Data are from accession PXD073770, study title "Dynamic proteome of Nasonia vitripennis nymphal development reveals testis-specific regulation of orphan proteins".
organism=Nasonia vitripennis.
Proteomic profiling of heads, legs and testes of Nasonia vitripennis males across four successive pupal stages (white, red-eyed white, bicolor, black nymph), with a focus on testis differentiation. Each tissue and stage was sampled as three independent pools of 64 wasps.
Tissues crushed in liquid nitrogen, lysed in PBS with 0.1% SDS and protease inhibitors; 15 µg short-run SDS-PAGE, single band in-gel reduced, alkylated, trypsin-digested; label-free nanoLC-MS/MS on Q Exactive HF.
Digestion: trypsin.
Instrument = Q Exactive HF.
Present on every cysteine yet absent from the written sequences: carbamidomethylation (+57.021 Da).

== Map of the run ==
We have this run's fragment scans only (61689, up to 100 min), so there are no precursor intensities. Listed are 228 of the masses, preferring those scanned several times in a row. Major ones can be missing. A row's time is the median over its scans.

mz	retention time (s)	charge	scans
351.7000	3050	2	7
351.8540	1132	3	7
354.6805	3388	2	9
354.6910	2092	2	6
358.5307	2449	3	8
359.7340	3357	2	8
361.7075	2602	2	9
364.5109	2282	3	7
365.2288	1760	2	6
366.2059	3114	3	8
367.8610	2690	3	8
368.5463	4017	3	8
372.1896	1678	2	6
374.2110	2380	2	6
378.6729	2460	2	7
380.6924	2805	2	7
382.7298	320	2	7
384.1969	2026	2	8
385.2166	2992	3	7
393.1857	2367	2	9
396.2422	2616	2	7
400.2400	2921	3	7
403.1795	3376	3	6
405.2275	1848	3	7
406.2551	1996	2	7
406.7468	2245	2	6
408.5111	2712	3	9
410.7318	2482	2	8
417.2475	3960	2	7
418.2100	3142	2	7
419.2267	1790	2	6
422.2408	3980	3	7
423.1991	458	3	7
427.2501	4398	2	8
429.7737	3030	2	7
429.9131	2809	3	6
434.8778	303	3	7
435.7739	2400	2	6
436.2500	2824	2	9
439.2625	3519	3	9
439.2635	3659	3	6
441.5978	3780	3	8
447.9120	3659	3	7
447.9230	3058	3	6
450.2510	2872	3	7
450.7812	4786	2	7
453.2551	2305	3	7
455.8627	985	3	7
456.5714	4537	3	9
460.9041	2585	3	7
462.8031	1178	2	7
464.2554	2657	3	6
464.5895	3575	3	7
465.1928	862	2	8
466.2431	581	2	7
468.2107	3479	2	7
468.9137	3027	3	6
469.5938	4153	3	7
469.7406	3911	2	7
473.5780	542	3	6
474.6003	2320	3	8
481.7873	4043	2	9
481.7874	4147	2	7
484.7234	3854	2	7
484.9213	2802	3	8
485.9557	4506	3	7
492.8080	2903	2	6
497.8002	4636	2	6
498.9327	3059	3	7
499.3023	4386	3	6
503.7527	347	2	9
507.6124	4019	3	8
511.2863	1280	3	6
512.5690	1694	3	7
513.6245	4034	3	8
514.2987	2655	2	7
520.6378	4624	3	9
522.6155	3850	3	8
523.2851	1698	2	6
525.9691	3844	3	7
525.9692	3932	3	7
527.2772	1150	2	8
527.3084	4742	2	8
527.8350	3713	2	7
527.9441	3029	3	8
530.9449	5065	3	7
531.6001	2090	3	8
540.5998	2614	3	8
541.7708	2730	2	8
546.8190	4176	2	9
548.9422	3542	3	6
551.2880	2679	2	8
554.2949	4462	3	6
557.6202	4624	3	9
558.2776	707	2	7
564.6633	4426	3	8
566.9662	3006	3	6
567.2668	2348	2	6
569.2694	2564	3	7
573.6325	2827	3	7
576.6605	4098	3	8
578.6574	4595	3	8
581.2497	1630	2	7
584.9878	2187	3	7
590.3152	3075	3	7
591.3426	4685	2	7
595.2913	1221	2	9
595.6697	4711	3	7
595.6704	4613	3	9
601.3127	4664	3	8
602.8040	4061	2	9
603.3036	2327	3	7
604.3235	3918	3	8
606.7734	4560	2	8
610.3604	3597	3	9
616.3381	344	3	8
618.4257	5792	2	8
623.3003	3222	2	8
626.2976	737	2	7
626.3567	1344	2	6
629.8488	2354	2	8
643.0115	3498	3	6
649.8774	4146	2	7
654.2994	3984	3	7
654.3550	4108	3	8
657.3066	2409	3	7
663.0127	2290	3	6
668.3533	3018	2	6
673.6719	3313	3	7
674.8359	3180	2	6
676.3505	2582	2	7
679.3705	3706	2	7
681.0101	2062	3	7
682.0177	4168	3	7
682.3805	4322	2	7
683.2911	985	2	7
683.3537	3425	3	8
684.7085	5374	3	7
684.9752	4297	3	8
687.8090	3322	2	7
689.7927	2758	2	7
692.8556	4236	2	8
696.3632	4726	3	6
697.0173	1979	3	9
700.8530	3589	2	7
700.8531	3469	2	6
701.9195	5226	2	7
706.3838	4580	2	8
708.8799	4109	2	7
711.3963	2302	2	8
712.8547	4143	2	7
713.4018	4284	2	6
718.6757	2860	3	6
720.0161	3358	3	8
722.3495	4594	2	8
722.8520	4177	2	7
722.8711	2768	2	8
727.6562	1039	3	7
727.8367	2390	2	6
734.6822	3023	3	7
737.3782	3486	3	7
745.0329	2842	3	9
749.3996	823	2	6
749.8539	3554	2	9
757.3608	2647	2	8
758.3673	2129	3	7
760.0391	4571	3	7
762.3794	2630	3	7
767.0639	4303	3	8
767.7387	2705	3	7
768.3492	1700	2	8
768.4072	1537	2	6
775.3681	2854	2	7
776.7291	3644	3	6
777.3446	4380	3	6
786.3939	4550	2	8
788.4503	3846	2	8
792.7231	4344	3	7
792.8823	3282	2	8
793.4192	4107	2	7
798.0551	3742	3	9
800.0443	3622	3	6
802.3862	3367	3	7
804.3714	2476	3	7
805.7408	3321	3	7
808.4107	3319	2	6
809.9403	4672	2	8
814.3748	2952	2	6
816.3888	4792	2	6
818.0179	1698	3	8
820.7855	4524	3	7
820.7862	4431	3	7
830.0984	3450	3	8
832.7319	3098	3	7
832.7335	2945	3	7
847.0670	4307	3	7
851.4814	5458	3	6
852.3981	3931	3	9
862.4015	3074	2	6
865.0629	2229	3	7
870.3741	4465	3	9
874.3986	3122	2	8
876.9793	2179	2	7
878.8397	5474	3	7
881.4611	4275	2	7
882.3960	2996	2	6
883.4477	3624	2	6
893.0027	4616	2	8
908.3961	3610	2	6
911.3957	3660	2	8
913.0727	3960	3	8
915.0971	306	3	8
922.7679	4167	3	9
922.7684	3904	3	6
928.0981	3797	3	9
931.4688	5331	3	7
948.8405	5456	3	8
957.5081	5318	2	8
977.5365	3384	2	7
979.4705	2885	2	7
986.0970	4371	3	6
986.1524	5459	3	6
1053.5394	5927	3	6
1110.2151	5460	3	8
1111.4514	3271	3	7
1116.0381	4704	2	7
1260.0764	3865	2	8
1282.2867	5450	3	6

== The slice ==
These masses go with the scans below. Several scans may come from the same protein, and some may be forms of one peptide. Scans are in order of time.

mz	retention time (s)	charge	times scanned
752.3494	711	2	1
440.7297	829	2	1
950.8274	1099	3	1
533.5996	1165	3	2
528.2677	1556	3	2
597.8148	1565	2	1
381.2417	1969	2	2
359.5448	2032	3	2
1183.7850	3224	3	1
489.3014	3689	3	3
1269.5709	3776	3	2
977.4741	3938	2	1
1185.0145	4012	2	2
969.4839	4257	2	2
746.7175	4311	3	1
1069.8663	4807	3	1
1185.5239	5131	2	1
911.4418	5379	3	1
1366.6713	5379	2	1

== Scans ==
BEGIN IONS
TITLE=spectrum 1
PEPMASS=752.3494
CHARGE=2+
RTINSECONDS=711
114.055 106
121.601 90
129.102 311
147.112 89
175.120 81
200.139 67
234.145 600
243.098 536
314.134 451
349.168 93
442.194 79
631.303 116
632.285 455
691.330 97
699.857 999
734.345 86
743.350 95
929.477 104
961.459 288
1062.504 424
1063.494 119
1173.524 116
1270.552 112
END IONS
Peaks accounted for: 147.112 -> y_1, 234.145 -> y_2, 349.168 -> y_3, 632.285 -> y_6, 961.459 -> y_9, 1062.504 -> y_10, 631.303 -> y_12++, 114.055 -> b_1, 243.098 -> b_2, 314.134 -> b_3, 442.194 -> b_4, 1270.552 -> b_12, 129.102 -> y_1-H2O, 1173.524 -> y_11-NH3, 743.350 -> precursor-H2O++
Ranked matches: {"[+42.0106]-AEAQTSNKPADDSK": 0.99}
From: GPN-loop GTPase (100123096, A0A7M7GGJ2)

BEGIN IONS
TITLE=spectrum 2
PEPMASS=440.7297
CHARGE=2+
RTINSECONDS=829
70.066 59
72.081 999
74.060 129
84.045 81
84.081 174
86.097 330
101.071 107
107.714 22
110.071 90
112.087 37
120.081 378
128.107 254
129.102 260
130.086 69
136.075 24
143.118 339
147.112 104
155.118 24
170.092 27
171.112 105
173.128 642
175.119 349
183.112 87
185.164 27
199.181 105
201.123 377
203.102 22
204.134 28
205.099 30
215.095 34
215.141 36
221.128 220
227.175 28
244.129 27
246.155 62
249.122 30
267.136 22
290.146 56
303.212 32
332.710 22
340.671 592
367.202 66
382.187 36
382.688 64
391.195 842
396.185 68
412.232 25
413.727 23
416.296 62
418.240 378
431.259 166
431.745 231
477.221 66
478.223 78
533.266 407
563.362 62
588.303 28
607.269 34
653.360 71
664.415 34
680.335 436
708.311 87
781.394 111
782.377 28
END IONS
Peaks accounted for: 175.119 -> y_1, 290.146 -> y_2, 418.240 -> y_3, 533.266 -> y_4, 267.136 -> y_4++, 680.335 -> y_5, 340.671 -> y_5++, 391.195 -> y_6++, 201.123 -> b_2, 382.187 -> y_6-H2O++, 183.112 -> b_2-H2O, 173.128 -> a_2, 221.128 -> internal TF-CO, 244.129 -> internal DK, 249.122 -> internal TF, 72.081 -> imm(V), 74.060 -> imm(T), 84.081 -> imm(K-NH3), 112.087 -> imm(R-NH3), 120.081 -> imm(F)
Ranked matches: {"VTFDKDR": 0.99}
From: Glucosidase 2 subunit beta (A0A7M7H643)

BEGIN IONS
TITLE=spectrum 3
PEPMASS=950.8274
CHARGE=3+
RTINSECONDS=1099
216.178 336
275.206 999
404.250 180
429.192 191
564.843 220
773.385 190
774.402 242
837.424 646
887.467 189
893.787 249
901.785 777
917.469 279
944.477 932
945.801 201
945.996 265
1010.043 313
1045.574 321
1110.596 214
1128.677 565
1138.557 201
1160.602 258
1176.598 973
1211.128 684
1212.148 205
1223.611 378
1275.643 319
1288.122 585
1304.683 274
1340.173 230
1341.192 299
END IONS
Peaks accounted for: -
Ranked matches: no peptide assigned

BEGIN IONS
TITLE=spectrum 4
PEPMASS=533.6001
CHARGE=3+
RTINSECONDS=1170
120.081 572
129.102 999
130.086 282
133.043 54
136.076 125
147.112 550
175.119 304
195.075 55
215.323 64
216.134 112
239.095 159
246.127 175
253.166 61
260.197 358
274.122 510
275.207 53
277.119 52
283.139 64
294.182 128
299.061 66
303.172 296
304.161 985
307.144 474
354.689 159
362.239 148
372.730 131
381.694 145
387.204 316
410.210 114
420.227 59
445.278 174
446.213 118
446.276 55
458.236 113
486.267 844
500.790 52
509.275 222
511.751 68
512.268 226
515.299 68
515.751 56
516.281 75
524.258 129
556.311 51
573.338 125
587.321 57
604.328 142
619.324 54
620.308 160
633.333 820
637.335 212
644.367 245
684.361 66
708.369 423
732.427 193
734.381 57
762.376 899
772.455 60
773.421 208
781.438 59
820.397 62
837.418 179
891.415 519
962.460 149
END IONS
Peaks accounted for: 147.112 -> y_1, 275.207 -> y_2, 362.239 -> y_3, 509.275 -> y_4, 637.335 -> y_5, 708.369 -> y_6, 354.689 -> y_6++, 837.418 -> y_7, 486.267 -> b_4, 633.333 -> b_5, 762.376 -> b_6, 381.694 -> b_6++, 891.415 -> b_7, 446.213 -> b_7++, 962.460 -> b_8, 129.102 -> y_1-H2O, 130.086 -> y_1-NH3, 445.278 -> y_4-CH4SO, 573.338 -> y_5-CH4SO, 619.324 -> y_5-H2O, 620.308 -> y_5-NH3, 644.367 -> y_6-CH4SO, 820.397 -> y_7-NH3, 410.210 -> y_7-H2O++, 253.166 -> b_2-NH3, 734.381 -> a_6, 512.268 -> precursor-CH4SO+++, 216.134 -> internal SK, 277.119 -> internal FE, 120.081 -> imm(F)
Ranked matches: {"LRTDFEEAQM[+15.9949]SKK": 0.99}
From: Glucosidase 2 subunit beta (A0A7M7H643)

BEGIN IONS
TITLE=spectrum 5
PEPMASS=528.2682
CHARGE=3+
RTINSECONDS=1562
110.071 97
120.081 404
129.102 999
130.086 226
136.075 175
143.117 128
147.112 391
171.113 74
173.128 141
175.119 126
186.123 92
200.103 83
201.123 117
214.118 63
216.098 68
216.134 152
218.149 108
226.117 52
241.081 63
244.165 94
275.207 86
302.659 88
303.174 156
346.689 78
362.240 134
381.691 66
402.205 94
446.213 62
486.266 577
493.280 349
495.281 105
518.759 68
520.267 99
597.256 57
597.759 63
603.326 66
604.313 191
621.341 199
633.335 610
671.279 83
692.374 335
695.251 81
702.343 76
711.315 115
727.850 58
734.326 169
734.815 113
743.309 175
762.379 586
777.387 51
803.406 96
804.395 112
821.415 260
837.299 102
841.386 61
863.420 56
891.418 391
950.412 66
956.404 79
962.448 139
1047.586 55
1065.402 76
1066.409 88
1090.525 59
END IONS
Relative to scan 4, this peptide measures about 16.00 Da lighter. Shared peaks include that scan's b_6, b_6++, b_7, b_7++, b_8, y_1, y_2 and y_3. Shifted by that mass, divided by the ion's charge: that scan's y_4 to 493.280, y_5 to 621.341, y_6 to 692.374, y_6++ to 346.689, y_7 to 821.415.
Peaks accounted for: 147.112 -> y_1, 275.207 -> y_2, 362.240 -> y_3, 493.280 -> y_4, 621.341 -> y_5, 692.374 -> y_6, 346.689 -> y_6++, 821.415 -> y_7, 186.123 -> b_3++, 486.266 -> b_4, 633.335 -> b_5, 762.379 -> b_6, 381.691 -> b_6++, 891.418 -> b_7, 446.213 -> b_7++, 962.448 -> b_8, 1090.525 -> b_9, 129.102 -> y_1-H2O, 130.086 -> y_1-NH3, 603.326 -> y_5-H2O, 604.313 -> y_5-NH3, 302.659 -> y_5-NH3++, 803.406 -> y_7-H2O, 804.395 -> y_7-NH3, 402.205 -> y_7-H2O++, 863.420 -> a_7, 200.103 -> internal AQ, 216.134 -> internal SK, 120.081 -> imm(F)
Ranked matches: {"LRTDFEEAQMSKK": 0.99}
From: Glucosidase 2 subunit beta (A0A7M7H643)

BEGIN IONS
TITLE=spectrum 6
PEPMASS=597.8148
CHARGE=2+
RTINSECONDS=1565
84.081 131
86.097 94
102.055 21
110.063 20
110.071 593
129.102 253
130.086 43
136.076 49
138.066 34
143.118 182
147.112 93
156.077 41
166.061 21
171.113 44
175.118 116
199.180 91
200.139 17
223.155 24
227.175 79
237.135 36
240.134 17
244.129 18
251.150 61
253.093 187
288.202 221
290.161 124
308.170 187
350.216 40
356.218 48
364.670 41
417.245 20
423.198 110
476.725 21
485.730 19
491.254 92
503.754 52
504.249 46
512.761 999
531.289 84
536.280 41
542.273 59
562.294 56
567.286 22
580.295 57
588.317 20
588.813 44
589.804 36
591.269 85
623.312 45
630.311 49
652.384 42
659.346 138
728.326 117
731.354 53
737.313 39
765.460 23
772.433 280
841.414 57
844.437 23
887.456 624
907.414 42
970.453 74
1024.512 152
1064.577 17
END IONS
Peaks accounted for: 175.118 -> y_1, 288.202 -> y_2, 417.245 -> y_3, 531.289 -> y_4, 659.346 -> y_5, 772.433 -> y_6, 887.456 -> y_7, 1024.512 -> y_8, 512.761 -> y_8++, 562.294 -> y_9++, 171.113 -> b_2, 308.170 -> b_3, 423.198 -> b_4, 536.280 -> b_5, 503.754 -> y_8-H2O++, 504.249 -> y_8-NH3++, 290.161 -> b_3-H2O, 143.118 -> a_2, 588.813 -> precursor-H2O++, 237.135 -> internal VH, 253.093 -> internal HD, 86.097 -> imm(L/I), 102.055 -> imm(E), 110.071 -> imm(H)
Ranked matches: {"AVHDLQNEIR": 0.99}
From: Glucosidase 2 subunit beta (A0A7M7H643)

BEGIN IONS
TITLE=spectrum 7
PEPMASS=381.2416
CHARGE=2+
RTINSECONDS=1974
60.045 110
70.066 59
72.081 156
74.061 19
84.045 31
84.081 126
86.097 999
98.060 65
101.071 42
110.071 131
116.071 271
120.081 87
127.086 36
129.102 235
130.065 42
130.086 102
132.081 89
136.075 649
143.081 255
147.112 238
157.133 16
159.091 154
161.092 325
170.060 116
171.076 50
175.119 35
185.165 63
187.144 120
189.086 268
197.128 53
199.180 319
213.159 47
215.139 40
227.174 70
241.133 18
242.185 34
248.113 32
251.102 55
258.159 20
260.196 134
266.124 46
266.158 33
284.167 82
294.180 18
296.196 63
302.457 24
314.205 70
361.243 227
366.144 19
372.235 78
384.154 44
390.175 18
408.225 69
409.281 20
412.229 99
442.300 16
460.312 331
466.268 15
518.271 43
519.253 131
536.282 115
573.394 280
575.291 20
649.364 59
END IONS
Peaks accounted for: 147.112 -> y_1, 260.196 -> y_2, 361.243 -> y_3, 460.312 -> y_4, 573.394 -> y_5, 189.086 -> b_2, 129.102 -> y_1-H2O, 130.086 -> y_1-NH3, 242.185 -> y_2-H2O, 442.300 -> y_4-H2O, 171.076 -> b_2-H2O, 60.045 -> a_1, 161.092 -> a_2, 372.235 -> precursor-H2O++, 185.165 -> internal IV-CO, 187.144 -> internal TI-CO, 197.128 -> internal TI-H2O, 213.159 -> internal IV, 215.139 -> internal TI, 296.196 -> internal TIV-H2O, 314.205 -> internal TIV, 72.081 -> imm(V), 74.061 -> imm(T), 84.081 -> imm(K-NH3), 86.097 -> imm(L/I)
Ranked matches: {"STIVTLK": 0.99}
From: Glucosidase 2 subunit beta (A0A7M7H643)

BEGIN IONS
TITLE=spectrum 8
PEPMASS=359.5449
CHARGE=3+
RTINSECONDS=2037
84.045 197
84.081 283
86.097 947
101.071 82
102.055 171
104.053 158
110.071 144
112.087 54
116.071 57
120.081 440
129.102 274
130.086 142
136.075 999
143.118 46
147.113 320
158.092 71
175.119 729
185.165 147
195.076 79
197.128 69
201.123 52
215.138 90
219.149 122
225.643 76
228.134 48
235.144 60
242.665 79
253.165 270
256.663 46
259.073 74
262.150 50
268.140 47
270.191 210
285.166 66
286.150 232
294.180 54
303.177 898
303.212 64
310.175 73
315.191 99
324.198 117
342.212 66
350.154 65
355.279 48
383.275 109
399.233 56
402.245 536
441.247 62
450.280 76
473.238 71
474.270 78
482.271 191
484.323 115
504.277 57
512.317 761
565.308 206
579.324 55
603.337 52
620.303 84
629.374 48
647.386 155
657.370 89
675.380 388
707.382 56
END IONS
Peaks accounted for: 175.119 -> y_1, 303.177 -> y_2, 402.245 -> y_3, 565.308 -> y_4, 482.271 -> y_7++, 270.191 -> b_2, 383.275 -> b_3, 512.317 -> b_4, 256.663 -> b_4++, 675.380 -> b_5, 158.092 -> y_1-NH3, 285.166 -> y_2-H2O, 286.150 -> y_2-NH3, 253.165 -> b_2-NH3, 657.370 -> b_5-H2O, 355.279 -> a_3, 484.323 -> a_4, 647.386 -> a_5, 228.134 -> internal VQ, 399.233 -> internal RLE, 84.045 -> imm(E-H2O), 86.097 -> imm(L/I), 101.071 -> imm(Q), 102.055 -> imm(E), 112.087 -> imm(R-NH3), 136.075 -> imm(Y)
Ranked matches: {"IRLEYVQR": 0.99}
From: Glucosidase 2 subunit beta (A0A7M7H643)

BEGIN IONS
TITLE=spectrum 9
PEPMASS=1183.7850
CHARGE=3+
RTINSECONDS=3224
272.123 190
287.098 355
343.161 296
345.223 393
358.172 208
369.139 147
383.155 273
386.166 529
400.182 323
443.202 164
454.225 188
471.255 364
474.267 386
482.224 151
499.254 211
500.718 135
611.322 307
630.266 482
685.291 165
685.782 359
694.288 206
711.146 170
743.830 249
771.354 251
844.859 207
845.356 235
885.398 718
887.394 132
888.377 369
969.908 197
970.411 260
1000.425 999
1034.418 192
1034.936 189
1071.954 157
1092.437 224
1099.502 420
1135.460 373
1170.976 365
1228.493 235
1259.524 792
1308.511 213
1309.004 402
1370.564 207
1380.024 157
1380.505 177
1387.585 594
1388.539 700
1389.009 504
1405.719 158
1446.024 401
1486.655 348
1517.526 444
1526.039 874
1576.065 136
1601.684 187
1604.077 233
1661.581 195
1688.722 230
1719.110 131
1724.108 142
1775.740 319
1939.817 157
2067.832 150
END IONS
Peaks accounted for: -
Ranked matches: unidentified

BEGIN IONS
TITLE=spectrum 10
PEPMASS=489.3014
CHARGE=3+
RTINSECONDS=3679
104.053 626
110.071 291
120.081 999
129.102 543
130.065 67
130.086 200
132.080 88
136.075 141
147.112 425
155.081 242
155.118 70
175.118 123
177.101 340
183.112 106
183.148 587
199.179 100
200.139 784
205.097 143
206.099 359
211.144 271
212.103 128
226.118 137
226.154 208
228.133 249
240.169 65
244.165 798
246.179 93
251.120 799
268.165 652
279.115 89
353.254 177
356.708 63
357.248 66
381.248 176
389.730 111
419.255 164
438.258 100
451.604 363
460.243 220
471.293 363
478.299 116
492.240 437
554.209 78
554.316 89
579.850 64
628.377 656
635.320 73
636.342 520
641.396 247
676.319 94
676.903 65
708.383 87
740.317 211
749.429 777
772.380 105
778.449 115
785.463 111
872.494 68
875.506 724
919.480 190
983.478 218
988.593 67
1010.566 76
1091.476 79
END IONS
Peaks accounted for: 147.112 -> y_1, 246.179 -> y_2, 471.293 -> y_4, 641.396 -> y_6, 778.449 -> y_7, 389.730 -> y_7++, 875.506 -> y_8, 438.258 -> y_8++, 988.593 -> y_9, 579.850 -> y_11++, 628.377 -> y_12++, 419.255 -> y_12+++, 676.903 -> y_13++, 451.604 -> y_13+++, 211.144 -> b_2, 478.299 -> b_5, 129.102 -> y_1-H2O, 130.086 -> y_1-NH3, 183.148 -> a_2, 268.165 -> internal PGI, 381.248 -> internal PGIL, 110.071 -> imm(H)
Ranked matches: {"LPPGILPHGLPQVK": 0.99}
From: Cytoplasmic dynein 1 intermediate chain (100122948, A0A7M7IMQ9)
Further peaks fit a co-eluting peptide: MFGFPNHM[+15.9949]MLPK, 3+, precursor 489.23. Ions: 244.165 -> y_2, 279.115 -> b_2, 357.248 -> y_3, 635.320 -> y_5, 772.380 -> y_6, 983.478 -> y_8

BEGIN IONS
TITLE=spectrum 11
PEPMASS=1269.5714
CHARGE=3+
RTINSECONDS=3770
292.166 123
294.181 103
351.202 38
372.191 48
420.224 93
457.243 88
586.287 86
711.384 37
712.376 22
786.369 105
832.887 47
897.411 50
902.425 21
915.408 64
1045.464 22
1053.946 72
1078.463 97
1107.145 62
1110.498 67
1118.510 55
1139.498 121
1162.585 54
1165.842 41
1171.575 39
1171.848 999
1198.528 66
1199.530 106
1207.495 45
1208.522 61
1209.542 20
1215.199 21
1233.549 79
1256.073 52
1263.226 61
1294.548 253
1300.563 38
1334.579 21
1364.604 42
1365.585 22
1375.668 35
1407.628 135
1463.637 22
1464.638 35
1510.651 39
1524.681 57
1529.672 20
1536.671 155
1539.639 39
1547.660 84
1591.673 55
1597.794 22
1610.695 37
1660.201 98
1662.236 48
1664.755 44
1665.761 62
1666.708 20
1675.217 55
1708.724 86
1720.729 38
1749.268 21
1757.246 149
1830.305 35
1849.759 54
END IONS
Peaks accounted for: 294.181 -> y_2, 457.243 -> y_3, 586.287 -> y_4, 786.369 -> y_6, 915.408 -> y_7, 1078.463 -> y_8, 1207.495 -> y_9, 1294.548 -> y_10, 1407.628 -> y_11, 1536.671 -> y_12, 1664.755 -> y_13, 832.887 -> y_13++, 897.411 -> y_14++, 1198.528 -> y_19++, 1547.660 -> y_25++, 1660.201 -> y_27++, 1708.724 -> y_28++, 1139.498 -> y_28+++, 1757.246 -> y_29++, 1171.848 -> y_29+++, 292.166 -> b_2, 711.384 -> b_6, 1524.681 -> b_13, 1199.530 -> b_20++, 1256.073 -> b_21++, 372.191 -> b_3-NH3, 1263.226 -> precursor-NH3+++, 420.224 -> internal PPPQ, 1665.761 -> y_13 M+1
Ranked matches: {"YKPPPQPEQQTDDTQEEEKEISEYEAEEYFK as its M+2 isotope": 0.99}
From: Glucosidase 2 subunit beta (A0A7M7H643)

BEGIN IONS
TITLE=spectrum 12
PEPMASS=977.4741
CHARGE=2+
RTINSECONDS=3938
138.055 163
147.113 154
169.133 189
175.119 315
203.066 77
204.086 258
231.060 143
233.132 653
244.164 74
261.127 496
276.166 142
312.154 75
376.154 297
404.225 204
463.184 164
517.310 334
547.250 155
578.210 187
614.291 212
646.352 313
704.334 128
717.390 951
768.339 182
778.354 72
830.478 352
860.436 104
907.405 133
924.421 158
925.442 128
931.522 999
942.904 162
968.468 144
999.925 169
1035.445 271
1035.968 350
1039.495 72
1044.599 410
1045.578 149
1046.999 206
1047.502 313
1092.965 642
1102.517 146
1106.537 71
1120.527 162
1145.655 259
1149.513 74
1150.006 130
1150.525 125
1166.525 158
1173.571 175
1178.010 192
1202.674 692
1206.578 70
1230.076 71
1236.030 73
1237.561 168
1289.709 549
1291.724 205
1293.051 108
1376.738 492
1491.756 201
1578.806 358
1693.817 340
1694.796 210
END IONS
Peaks accounted for: 175.119 -> y_1, 276.166 -> y_2, 404.225 -> y_3, 517.310 -> y_4, 646.352 -> y_5, 717.390 -> y_6, 830.478 -> y_7, 931.522 -> y_8, 1044.599 -> y_9, 1145.655 -> y_10, 1202.674 -> y_11, 1289.709 -> y_12, 1376.738 -> y_13, 1491.756 -> y_14, 1578.806 -> y_15, 1693.817 -> y_16, 261.127 -> b_2, 376.154 -> b_3, 463.184 -> b_4, 578.210 -> b_5, 1237.561 -> b_12, 312.154 -> b_3-CH4SO, 1173.571 -> b_12-CH4SO, 233.132 -> a_2, 968.468 -> precursor-H2O++, 203.066 -> internal DS
Ranked matches: {"M[+15.9949]LDSDSSGTITIAELQTR": 0.99}
From: Glucosidase 2 subunit beta (A0A7M7H643)

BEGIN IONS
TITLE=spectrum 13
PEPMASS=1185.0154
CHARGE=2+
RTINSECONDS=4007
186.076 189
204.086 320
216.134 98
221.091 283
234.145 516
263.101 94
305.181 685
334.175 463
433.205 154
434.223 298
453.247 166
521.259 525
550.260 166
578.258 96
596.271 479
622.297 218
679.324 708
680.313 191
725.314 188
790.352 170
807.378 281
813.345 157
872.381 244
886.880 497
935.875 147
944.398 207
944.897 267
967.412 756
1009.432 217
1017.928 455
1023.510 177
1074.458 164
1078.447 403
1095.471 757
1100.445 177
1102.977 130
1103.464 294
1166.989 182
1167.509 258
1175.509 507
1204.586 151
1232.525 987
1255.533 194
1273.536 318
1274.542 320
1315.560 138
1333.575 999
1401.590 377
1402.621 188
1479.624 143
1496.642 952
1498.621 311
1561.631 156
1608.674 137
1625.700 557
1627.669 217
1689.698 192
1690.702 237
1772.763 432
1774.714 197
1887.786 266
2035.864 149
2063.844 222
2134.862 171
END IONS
Peaks accounted for: -
Ranked matches: no confident match

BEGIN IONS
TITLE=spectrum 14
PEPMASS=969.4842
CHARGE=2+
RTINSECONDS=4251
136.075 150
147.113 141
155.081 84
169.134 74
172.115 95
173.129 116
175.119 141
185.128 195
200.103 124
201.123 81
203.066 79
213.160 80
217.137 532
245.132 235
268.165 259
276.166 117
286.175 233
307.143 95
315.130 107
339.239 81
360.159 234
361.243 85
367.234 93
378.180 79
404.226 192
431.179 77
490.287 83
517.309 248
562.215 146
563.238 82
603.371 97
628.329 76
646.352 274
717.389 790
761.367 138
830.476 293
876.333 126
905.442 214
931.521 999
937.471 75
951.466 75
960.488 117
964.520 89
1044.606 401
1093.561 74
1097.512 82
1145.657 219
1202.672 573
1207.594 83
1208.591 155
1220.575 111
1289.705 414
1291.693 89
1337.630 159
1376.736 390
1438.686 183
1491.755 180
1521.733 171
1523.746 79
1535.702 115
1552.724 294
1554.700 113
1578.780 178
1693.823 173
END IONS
Against scan 12, the neutral mass is about 15.98 Da lighter. Recurring here: that scan's y_8, y_9, y_10, y_11, y_12, y_13, y_14 and y_16.
Peaks accounted for: 175.119 -> y_1, 276.166 -> y_2, 404.226 -> y_3, 517.309 -> y_4, 646.352 -> y_5, 717.389 -> y_6, 830.476 -> y_7, 931.521 -> y_8, 1044.606 -> y_9, 1145.657 -> y_10, 1202.672 -> y_11, 1289.705 -> y_12, 1376.736 -> y_13, 1491.755 -> y_14, 1693.823 -> y_16, 245.132 -> b_2, 360.159 -> b_3, 562.215 -> b_5, 876.333 -> b_9-H2O, 217.137 -> a_2, 185.128 -> internal IA, 203.066 -> internal DS, 268.165 -> internal TIA-H2O, 286.175 -> internal TIA, 431.179 -> internal LDSD
Ranked matches: {"MLDSDSSGTITIAELQTR": 0.90}
From: Glucosidase 2 subunit beta (A0A7M7H643)

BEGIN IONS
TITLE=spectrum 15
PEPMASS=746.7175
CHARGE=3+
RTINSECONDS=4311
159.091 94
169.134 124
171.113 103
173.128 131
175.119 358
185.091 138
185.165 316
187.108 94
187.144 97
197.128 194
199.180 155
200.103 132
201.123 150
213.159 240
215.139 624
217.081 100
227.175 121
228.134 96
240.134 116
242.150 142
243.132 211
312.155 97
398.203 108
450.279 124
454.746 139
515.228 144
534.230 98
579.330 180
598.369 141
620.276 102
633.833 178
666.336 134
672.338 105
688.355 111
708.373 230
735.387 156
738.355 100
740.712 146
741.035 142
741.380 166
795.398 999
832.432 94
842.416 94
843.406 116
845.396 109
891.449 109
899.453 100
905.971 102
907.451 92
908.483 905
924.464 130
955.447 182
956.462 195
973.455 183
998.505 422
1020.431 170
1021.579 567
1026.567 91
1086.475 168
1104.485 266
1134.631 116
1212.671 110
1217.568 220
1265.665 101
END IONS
Peaks accounted for: 175.119 -> y_1, 450.279 -> y_3, 579.330 -> y_4, 708.373 -> y_5, 795.398 -> y_6, 398.203 -> y_6++, 908.483 -> y_7, 454.746 -> y_7++, 1021.579 -> y_8, 1134.631 -> y_9, 998.505 -> y_16++, 243.132 -> b_2, 845.396 -> b_7, 973.455 -> b_8, 1104.485 -> b_9, 1217.568 -> b_10, 891.449 -> y_7-NH3, 312.155 -> b_3-H2O, 955.447 -> b_8-H2O, 1086.475 -> b_9-H2O, 215.139 -> a_2, 740.712 -> precursor-H2O+++, 741.035 -> precursor-NH3+++, 173.128 -> internal LS-CO, 199.180 -> internal II-CO, 201.123 -> internal LS, 217.081 -> internal SE, 227.175 -> internal II
Ranked matches: {"ELSEEEKQMIILSEEFKR": 0.99}
From: Cytoplasmic dynein 1 intermediate chain (100122948, A0A7M7IMQ9)

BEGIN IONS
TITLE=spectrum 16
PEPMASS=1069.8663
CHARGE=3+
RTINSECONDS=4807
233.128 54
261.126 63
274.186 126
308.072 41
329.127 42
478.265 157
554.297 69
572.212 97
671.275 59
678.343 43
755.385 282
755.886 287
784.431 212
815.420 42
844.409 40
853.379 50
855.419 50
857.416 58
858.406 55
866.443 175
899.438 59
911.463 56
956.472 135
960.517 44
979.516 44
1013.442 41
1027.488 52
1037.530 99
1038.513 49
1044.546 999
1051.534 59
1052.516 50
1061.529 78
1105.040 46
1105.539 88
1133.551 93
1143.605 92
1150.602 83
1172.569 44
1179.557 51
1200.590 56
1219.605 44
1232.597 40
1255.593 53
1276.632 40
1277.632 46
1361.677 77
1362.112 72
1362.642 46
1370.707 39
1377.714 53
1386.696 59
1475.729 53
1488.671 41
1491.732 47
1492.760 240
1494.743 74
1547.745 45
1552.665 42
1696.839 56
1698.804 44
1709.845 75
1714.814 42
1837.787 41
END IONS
Peaks accounted for: 274.186 -> y_2, 784.431 -> y_7, 1044.546 -> y_9, 1143.605 -> y_10, 1386.696 -> y_12, 1714.814 -> y_15, 678.343 -> b_6, 1037.530 -> b_9, 1150.602 -> b_10, 1492.760 -> b_13, 1475.729 -> b_13-NH3, 329.127 -> internal PAC, 572.212 -> internal PACNE, 671.275 -> internal PACNEV
Ranked matches: {"LYDTGKPYVINLDPACNEVPYPANIDVR as its M+1 isotope": 0.90}
From: GPN-loop GTPase (100123096, A0A7M7GGJ2)

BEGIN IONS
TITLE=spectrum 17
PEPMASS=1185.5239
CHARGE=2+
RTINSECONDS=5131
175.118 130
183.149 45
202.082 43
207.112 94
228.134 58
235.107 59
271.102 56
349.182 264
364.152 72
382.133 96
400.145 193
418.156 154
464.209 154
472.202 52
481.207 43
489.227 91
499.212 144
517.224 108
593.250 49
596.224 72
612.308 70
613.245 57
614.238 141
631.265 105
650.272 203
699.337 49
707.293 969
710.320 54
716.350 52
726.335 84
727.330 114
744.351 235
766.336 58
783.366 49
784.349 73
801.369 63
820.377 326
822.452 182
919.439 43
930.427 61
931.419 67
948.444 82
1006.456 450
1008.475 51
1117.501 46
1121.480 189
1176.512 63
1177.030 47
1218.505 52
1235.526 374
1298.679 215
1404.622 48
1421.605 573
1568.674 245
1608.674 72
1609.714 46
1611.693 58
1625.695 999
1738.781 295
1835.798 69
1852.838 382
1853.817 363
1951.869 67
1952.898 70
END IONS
Peaks accounted for: 175.118 -> y_1, 349.182 -> y_3, 464.209 -> y_4, 593.250 -> y_5, 650.272 -> y_6, 707.293 -> y_7, 820.377 -> y_8, 1006.456 -> y_9, 1121.480 -> y_10, 1235.526 -> y_11, 1421.605 -> y_12, 1568.674 -> y_13, 1625.695 -> y_14, 1738.781 -> y_15, 202.082 -> b_3, 418.156 -> b_5, 517.224 -> b_6, 631.265 -> b_7, 744.351 -> b_8, 801.369 -> b_9, 948.444 -> b_10, 1218.505 -> y_11-NH3, 1608.674 -> y_14-NH3, 1835.798 -> y_16-NH3, 271.102 -> b_4-H2O, 400.145 -> b_5-H2O, 499.212 -> b_6-H2O, 614.238 -> b_7-NH3, 726.335 -> b_8-H2O, 727.330 -> b_8-NH3, 783.366 -> b_9-H2O, 784.349 -> b_9-NH3, 930.427 -> b_10-H2O, 931.419 -> b_10-NH3, 1117.501 -> b_11-NH3, 489.227 -> a_6, 716.350 -> a_8, 1176.512 -> precursor-NH3++, 228.134 -> internal NL
Ranked matches: {"SGGSEVNLGFWNDWIGGEDSSR as its M+1 isotope": 0.99}
From: Glucosidase 2 subunit beta (A0A7M7H643)

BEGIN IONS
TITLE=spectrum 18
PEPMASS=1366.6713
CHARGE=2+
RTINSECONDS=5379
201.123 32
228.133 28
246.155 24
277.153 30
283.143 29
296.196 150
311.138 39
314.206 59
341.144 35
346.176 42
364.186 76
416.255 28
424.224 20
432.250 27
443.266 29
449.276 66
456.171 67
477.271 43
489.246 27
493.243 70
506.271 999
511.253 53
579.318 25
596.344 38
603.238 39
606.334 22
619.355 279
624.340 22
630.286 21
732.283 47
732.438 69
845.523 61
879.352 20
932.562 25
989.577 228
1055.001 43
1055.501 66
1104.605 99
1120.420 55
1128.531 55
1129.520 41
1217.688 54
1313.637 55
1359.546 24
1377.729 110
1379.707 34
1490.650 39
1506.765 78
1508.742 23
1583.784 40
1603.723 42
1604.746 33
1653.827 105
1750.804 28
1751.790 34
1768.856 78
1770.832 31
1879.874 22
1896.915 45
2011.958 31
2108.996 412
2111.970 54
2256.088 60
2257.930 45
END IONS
Peaks accounted for: 246.155 -> y_2, 506.271 -> y_4, 619.355 -> y_5, 732.438 -> y_6, 845.523 -> y_7, 932.562 -> y_8, 989.577 -> y_9, 1104.605 -> y_10, 1217.688 -> y_11, 1377.729 -> y_12, 1506.765 -> y_13, 1653.827 -> y_14, 1768.856 -> y_15, 1896.915 -> y_16, 2011.958 -> y_17, 2108.996 -> y_18, 1055.001 -> y_18++, 1128.531 -> y_19++, 201.123 -> b_2, 314.206 -> b_3, 477.271 -> b_4, 624.340 -> b_5, 489.246 -> y_4-NH3, 1879.874 -> y_16-NH3, 296.196 -> b_3-H2O, 606.334 -> b_5-H2O, 449.276 -> a_4, 596.344 -> a_5, 277.153 -> internal LY, 283.143 -> internal YF-CO, 311.138 -> internal YF, 341.144 -> internal PDQ, 346.176 -> internal SLY-H2O, 364.186 -> internal SLY, 424.224 -> internal LYF, 456.171 -> internal PDQD, 511.253 -> internal SLYF, 603.238 -> internal PDQDF, 732.283 -> internal PDQDFE, 1055.501 -> y_18++ M+1
Ranked matches: {"LSLYFPDQDFECLDGSLIIPYAR": 0.99}
From: Glucosidase 2 subunit beta (A0A7M7H643)

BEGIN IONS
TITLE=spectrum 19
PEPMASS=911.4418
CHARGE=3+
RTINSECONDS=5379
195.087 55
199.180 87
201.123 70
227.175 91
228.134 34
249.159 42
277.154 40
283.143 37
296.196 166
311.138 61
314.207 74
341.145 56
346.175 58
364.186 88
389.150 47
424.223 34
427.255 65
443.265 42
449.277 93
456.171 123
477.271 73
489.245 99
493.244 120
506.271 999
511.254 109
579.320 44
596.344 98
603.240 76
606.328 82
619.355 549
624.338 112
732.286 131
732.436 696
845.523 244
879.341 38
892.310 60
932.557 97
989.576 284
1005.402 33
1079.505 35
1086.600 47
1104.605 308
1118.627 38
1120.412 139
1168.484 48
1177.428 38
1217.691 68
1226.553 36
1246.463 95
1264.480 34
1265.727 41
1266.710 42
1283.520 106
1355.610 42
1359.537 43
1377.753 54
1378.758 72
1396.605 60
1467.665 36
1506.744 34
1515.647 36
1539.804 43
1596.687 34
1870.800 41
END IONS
Same neutral mass as scan 18, at another charge and at about the same time. Shared peaks include scan 18's y_4, y_5, y_6, y_7, y_8, y_9, y_10 and y_11.
Peaks accounted for: 506.271 -> y_4, 619.355 -> y_5, 732.436 -> y_6, 845.523 -> y_7, 932.557 -> y_8, 989.576 -> y_9, 1104.605 -> y_10, 1217.691 -> y_11, 201.123 -> b_2, 314.207 -> b_3, 477.271 -> b_4, 624.338 -> b_5, 1079.505 -> b_9, 1355.610 -> b_11, 1515.647 -> b_12, 489.245 -> y_4-NH3, 1086.600 -> y_10-H2O, 296.196 -> b_3-H2O, 606.328 -> b_5-H2O, 449.277 -> a_4, 596.344 -> a_5, 199.180 -> internal LI-CO, 227.175 -> internal LI, 249.159 -> internal LY-CO, 277.154 -> internal LY, 283.143 -> internal YF-CO, 311.138 -> internal YF, 341.145 -> internal PDQ, 346.175 -> internal SLY-H2O, 364.186 -> internal SLY, 389.150 -> internal CLD, 424.223 -> internal LYF, 456.171 -> internal PDQD, 511.254 -> internal SLYF, 603.240 -> internal PDQDF, 732.286 -> internal PDQDFE
Ranked matches: {"LSLYFPDQDFECLDGSLIIPYAR": 0.90}
From: Glucosidase 2 subunit beta (A0A7M7H643)

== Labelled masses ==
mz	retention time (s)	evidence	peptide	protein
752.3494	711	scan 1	[+42.0106]-AEAQTSNKPADDSK	GPN-loop GTPase (A0A7M7GGJ2)
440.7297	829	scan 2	VTFDKDR	Glucosidase 2 subunit beta (A0A7M7H643)
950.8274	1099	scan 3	not assigned	-
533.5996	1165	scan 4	LRTDFEEAQM[+15.9949]SKK	Glucosidase 2 subunit beta (A0A7M7H643)
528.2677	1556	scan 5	LRTDFEEAQMSKK	Glucosidase 2 subunit beta (A0A7M7H643)
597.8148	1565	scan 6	AVHDLQNEIR	Glucosidase 2 subunit beta (A0A7M7H643)
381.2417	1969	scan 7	STIVTLK	Glucosidase 2 subunit beta (A0A7M7H643)
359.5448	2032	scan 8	IRLEYVQR	Glucosidase 2 subunit beta (A0A7M7H643)
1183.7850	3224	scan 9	not assigned	-
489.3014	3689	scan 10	LPPGILPHGLPQVK	Cytoplasmic dynein 1 intermediate chain (A0A7M7IMQ9)
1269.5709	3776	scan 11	YKPPPQPEQQTDDTQEEEKEISEYEAEEYFK as its M+2 isotope	Glucosidase 2 subunit beta (A0A7M7H643)
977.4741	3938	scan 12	M[+15.9949]LDSDSSGTITIAELQTR	Glucosidase 2 subunit beta (A0A7M7H643)
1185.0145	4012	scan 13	not assigned	-
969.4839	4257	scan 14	MLDSDSSGTITIAELQTR	Glucosidase 2 subunit beta (A0A7M7H643)
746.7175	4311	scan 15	ELSEEEKQMIILSEEFKR	Cytoplasmic dynein 1 intermediate chain (A0A7M7IMQ9)
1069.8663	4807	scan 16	LYDTGKPYVINLDPACNEVPYPANIDVR as its M+1 isotope	GPN-loop GTPase (A0A7M7GGJ2)
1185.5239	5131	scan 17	SGGSEVNLGFWNDWIGGEDSSR as its M+1 isotope	Glucosidase 2 subunit beta (A0A7M7H643)
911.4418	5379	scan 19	LSLYFPDQDFECLDGSLIIPYAR	Glucosidase 2 subunit beta (A0A7M7H643)
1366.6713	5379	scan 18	LSLYFPDQDFECLDGSLIIPYAR	Glucosidase 2 subunit beta (A0A7M7H643)

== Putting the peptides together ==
- Scans 1 and 16: 2 peptides of GPN-loop GTPase (100123096, A0A7M7GGJ2). These scans cover residues 2-15 and 52-79 of its 378 residues.
- Scans 2, 4, 5, 6, 7, 8, 11, 12, 14, 17, 18 and 19: 9 peptides of Glucosidase 2 subunit beta (A0A7M7H643). These scans cover residues 42-64, 154-161, 176-188, 208-263, 397-406, 453-474 and 493-499 of its 540 residues.
- Scans 10 and 15: 2 peptides of Cytoplasmic dynein 1 intermediate chain (100122948, A0A7M7IMQ9). These scans cover residues 240-253 and 276-293 of its 723 residues.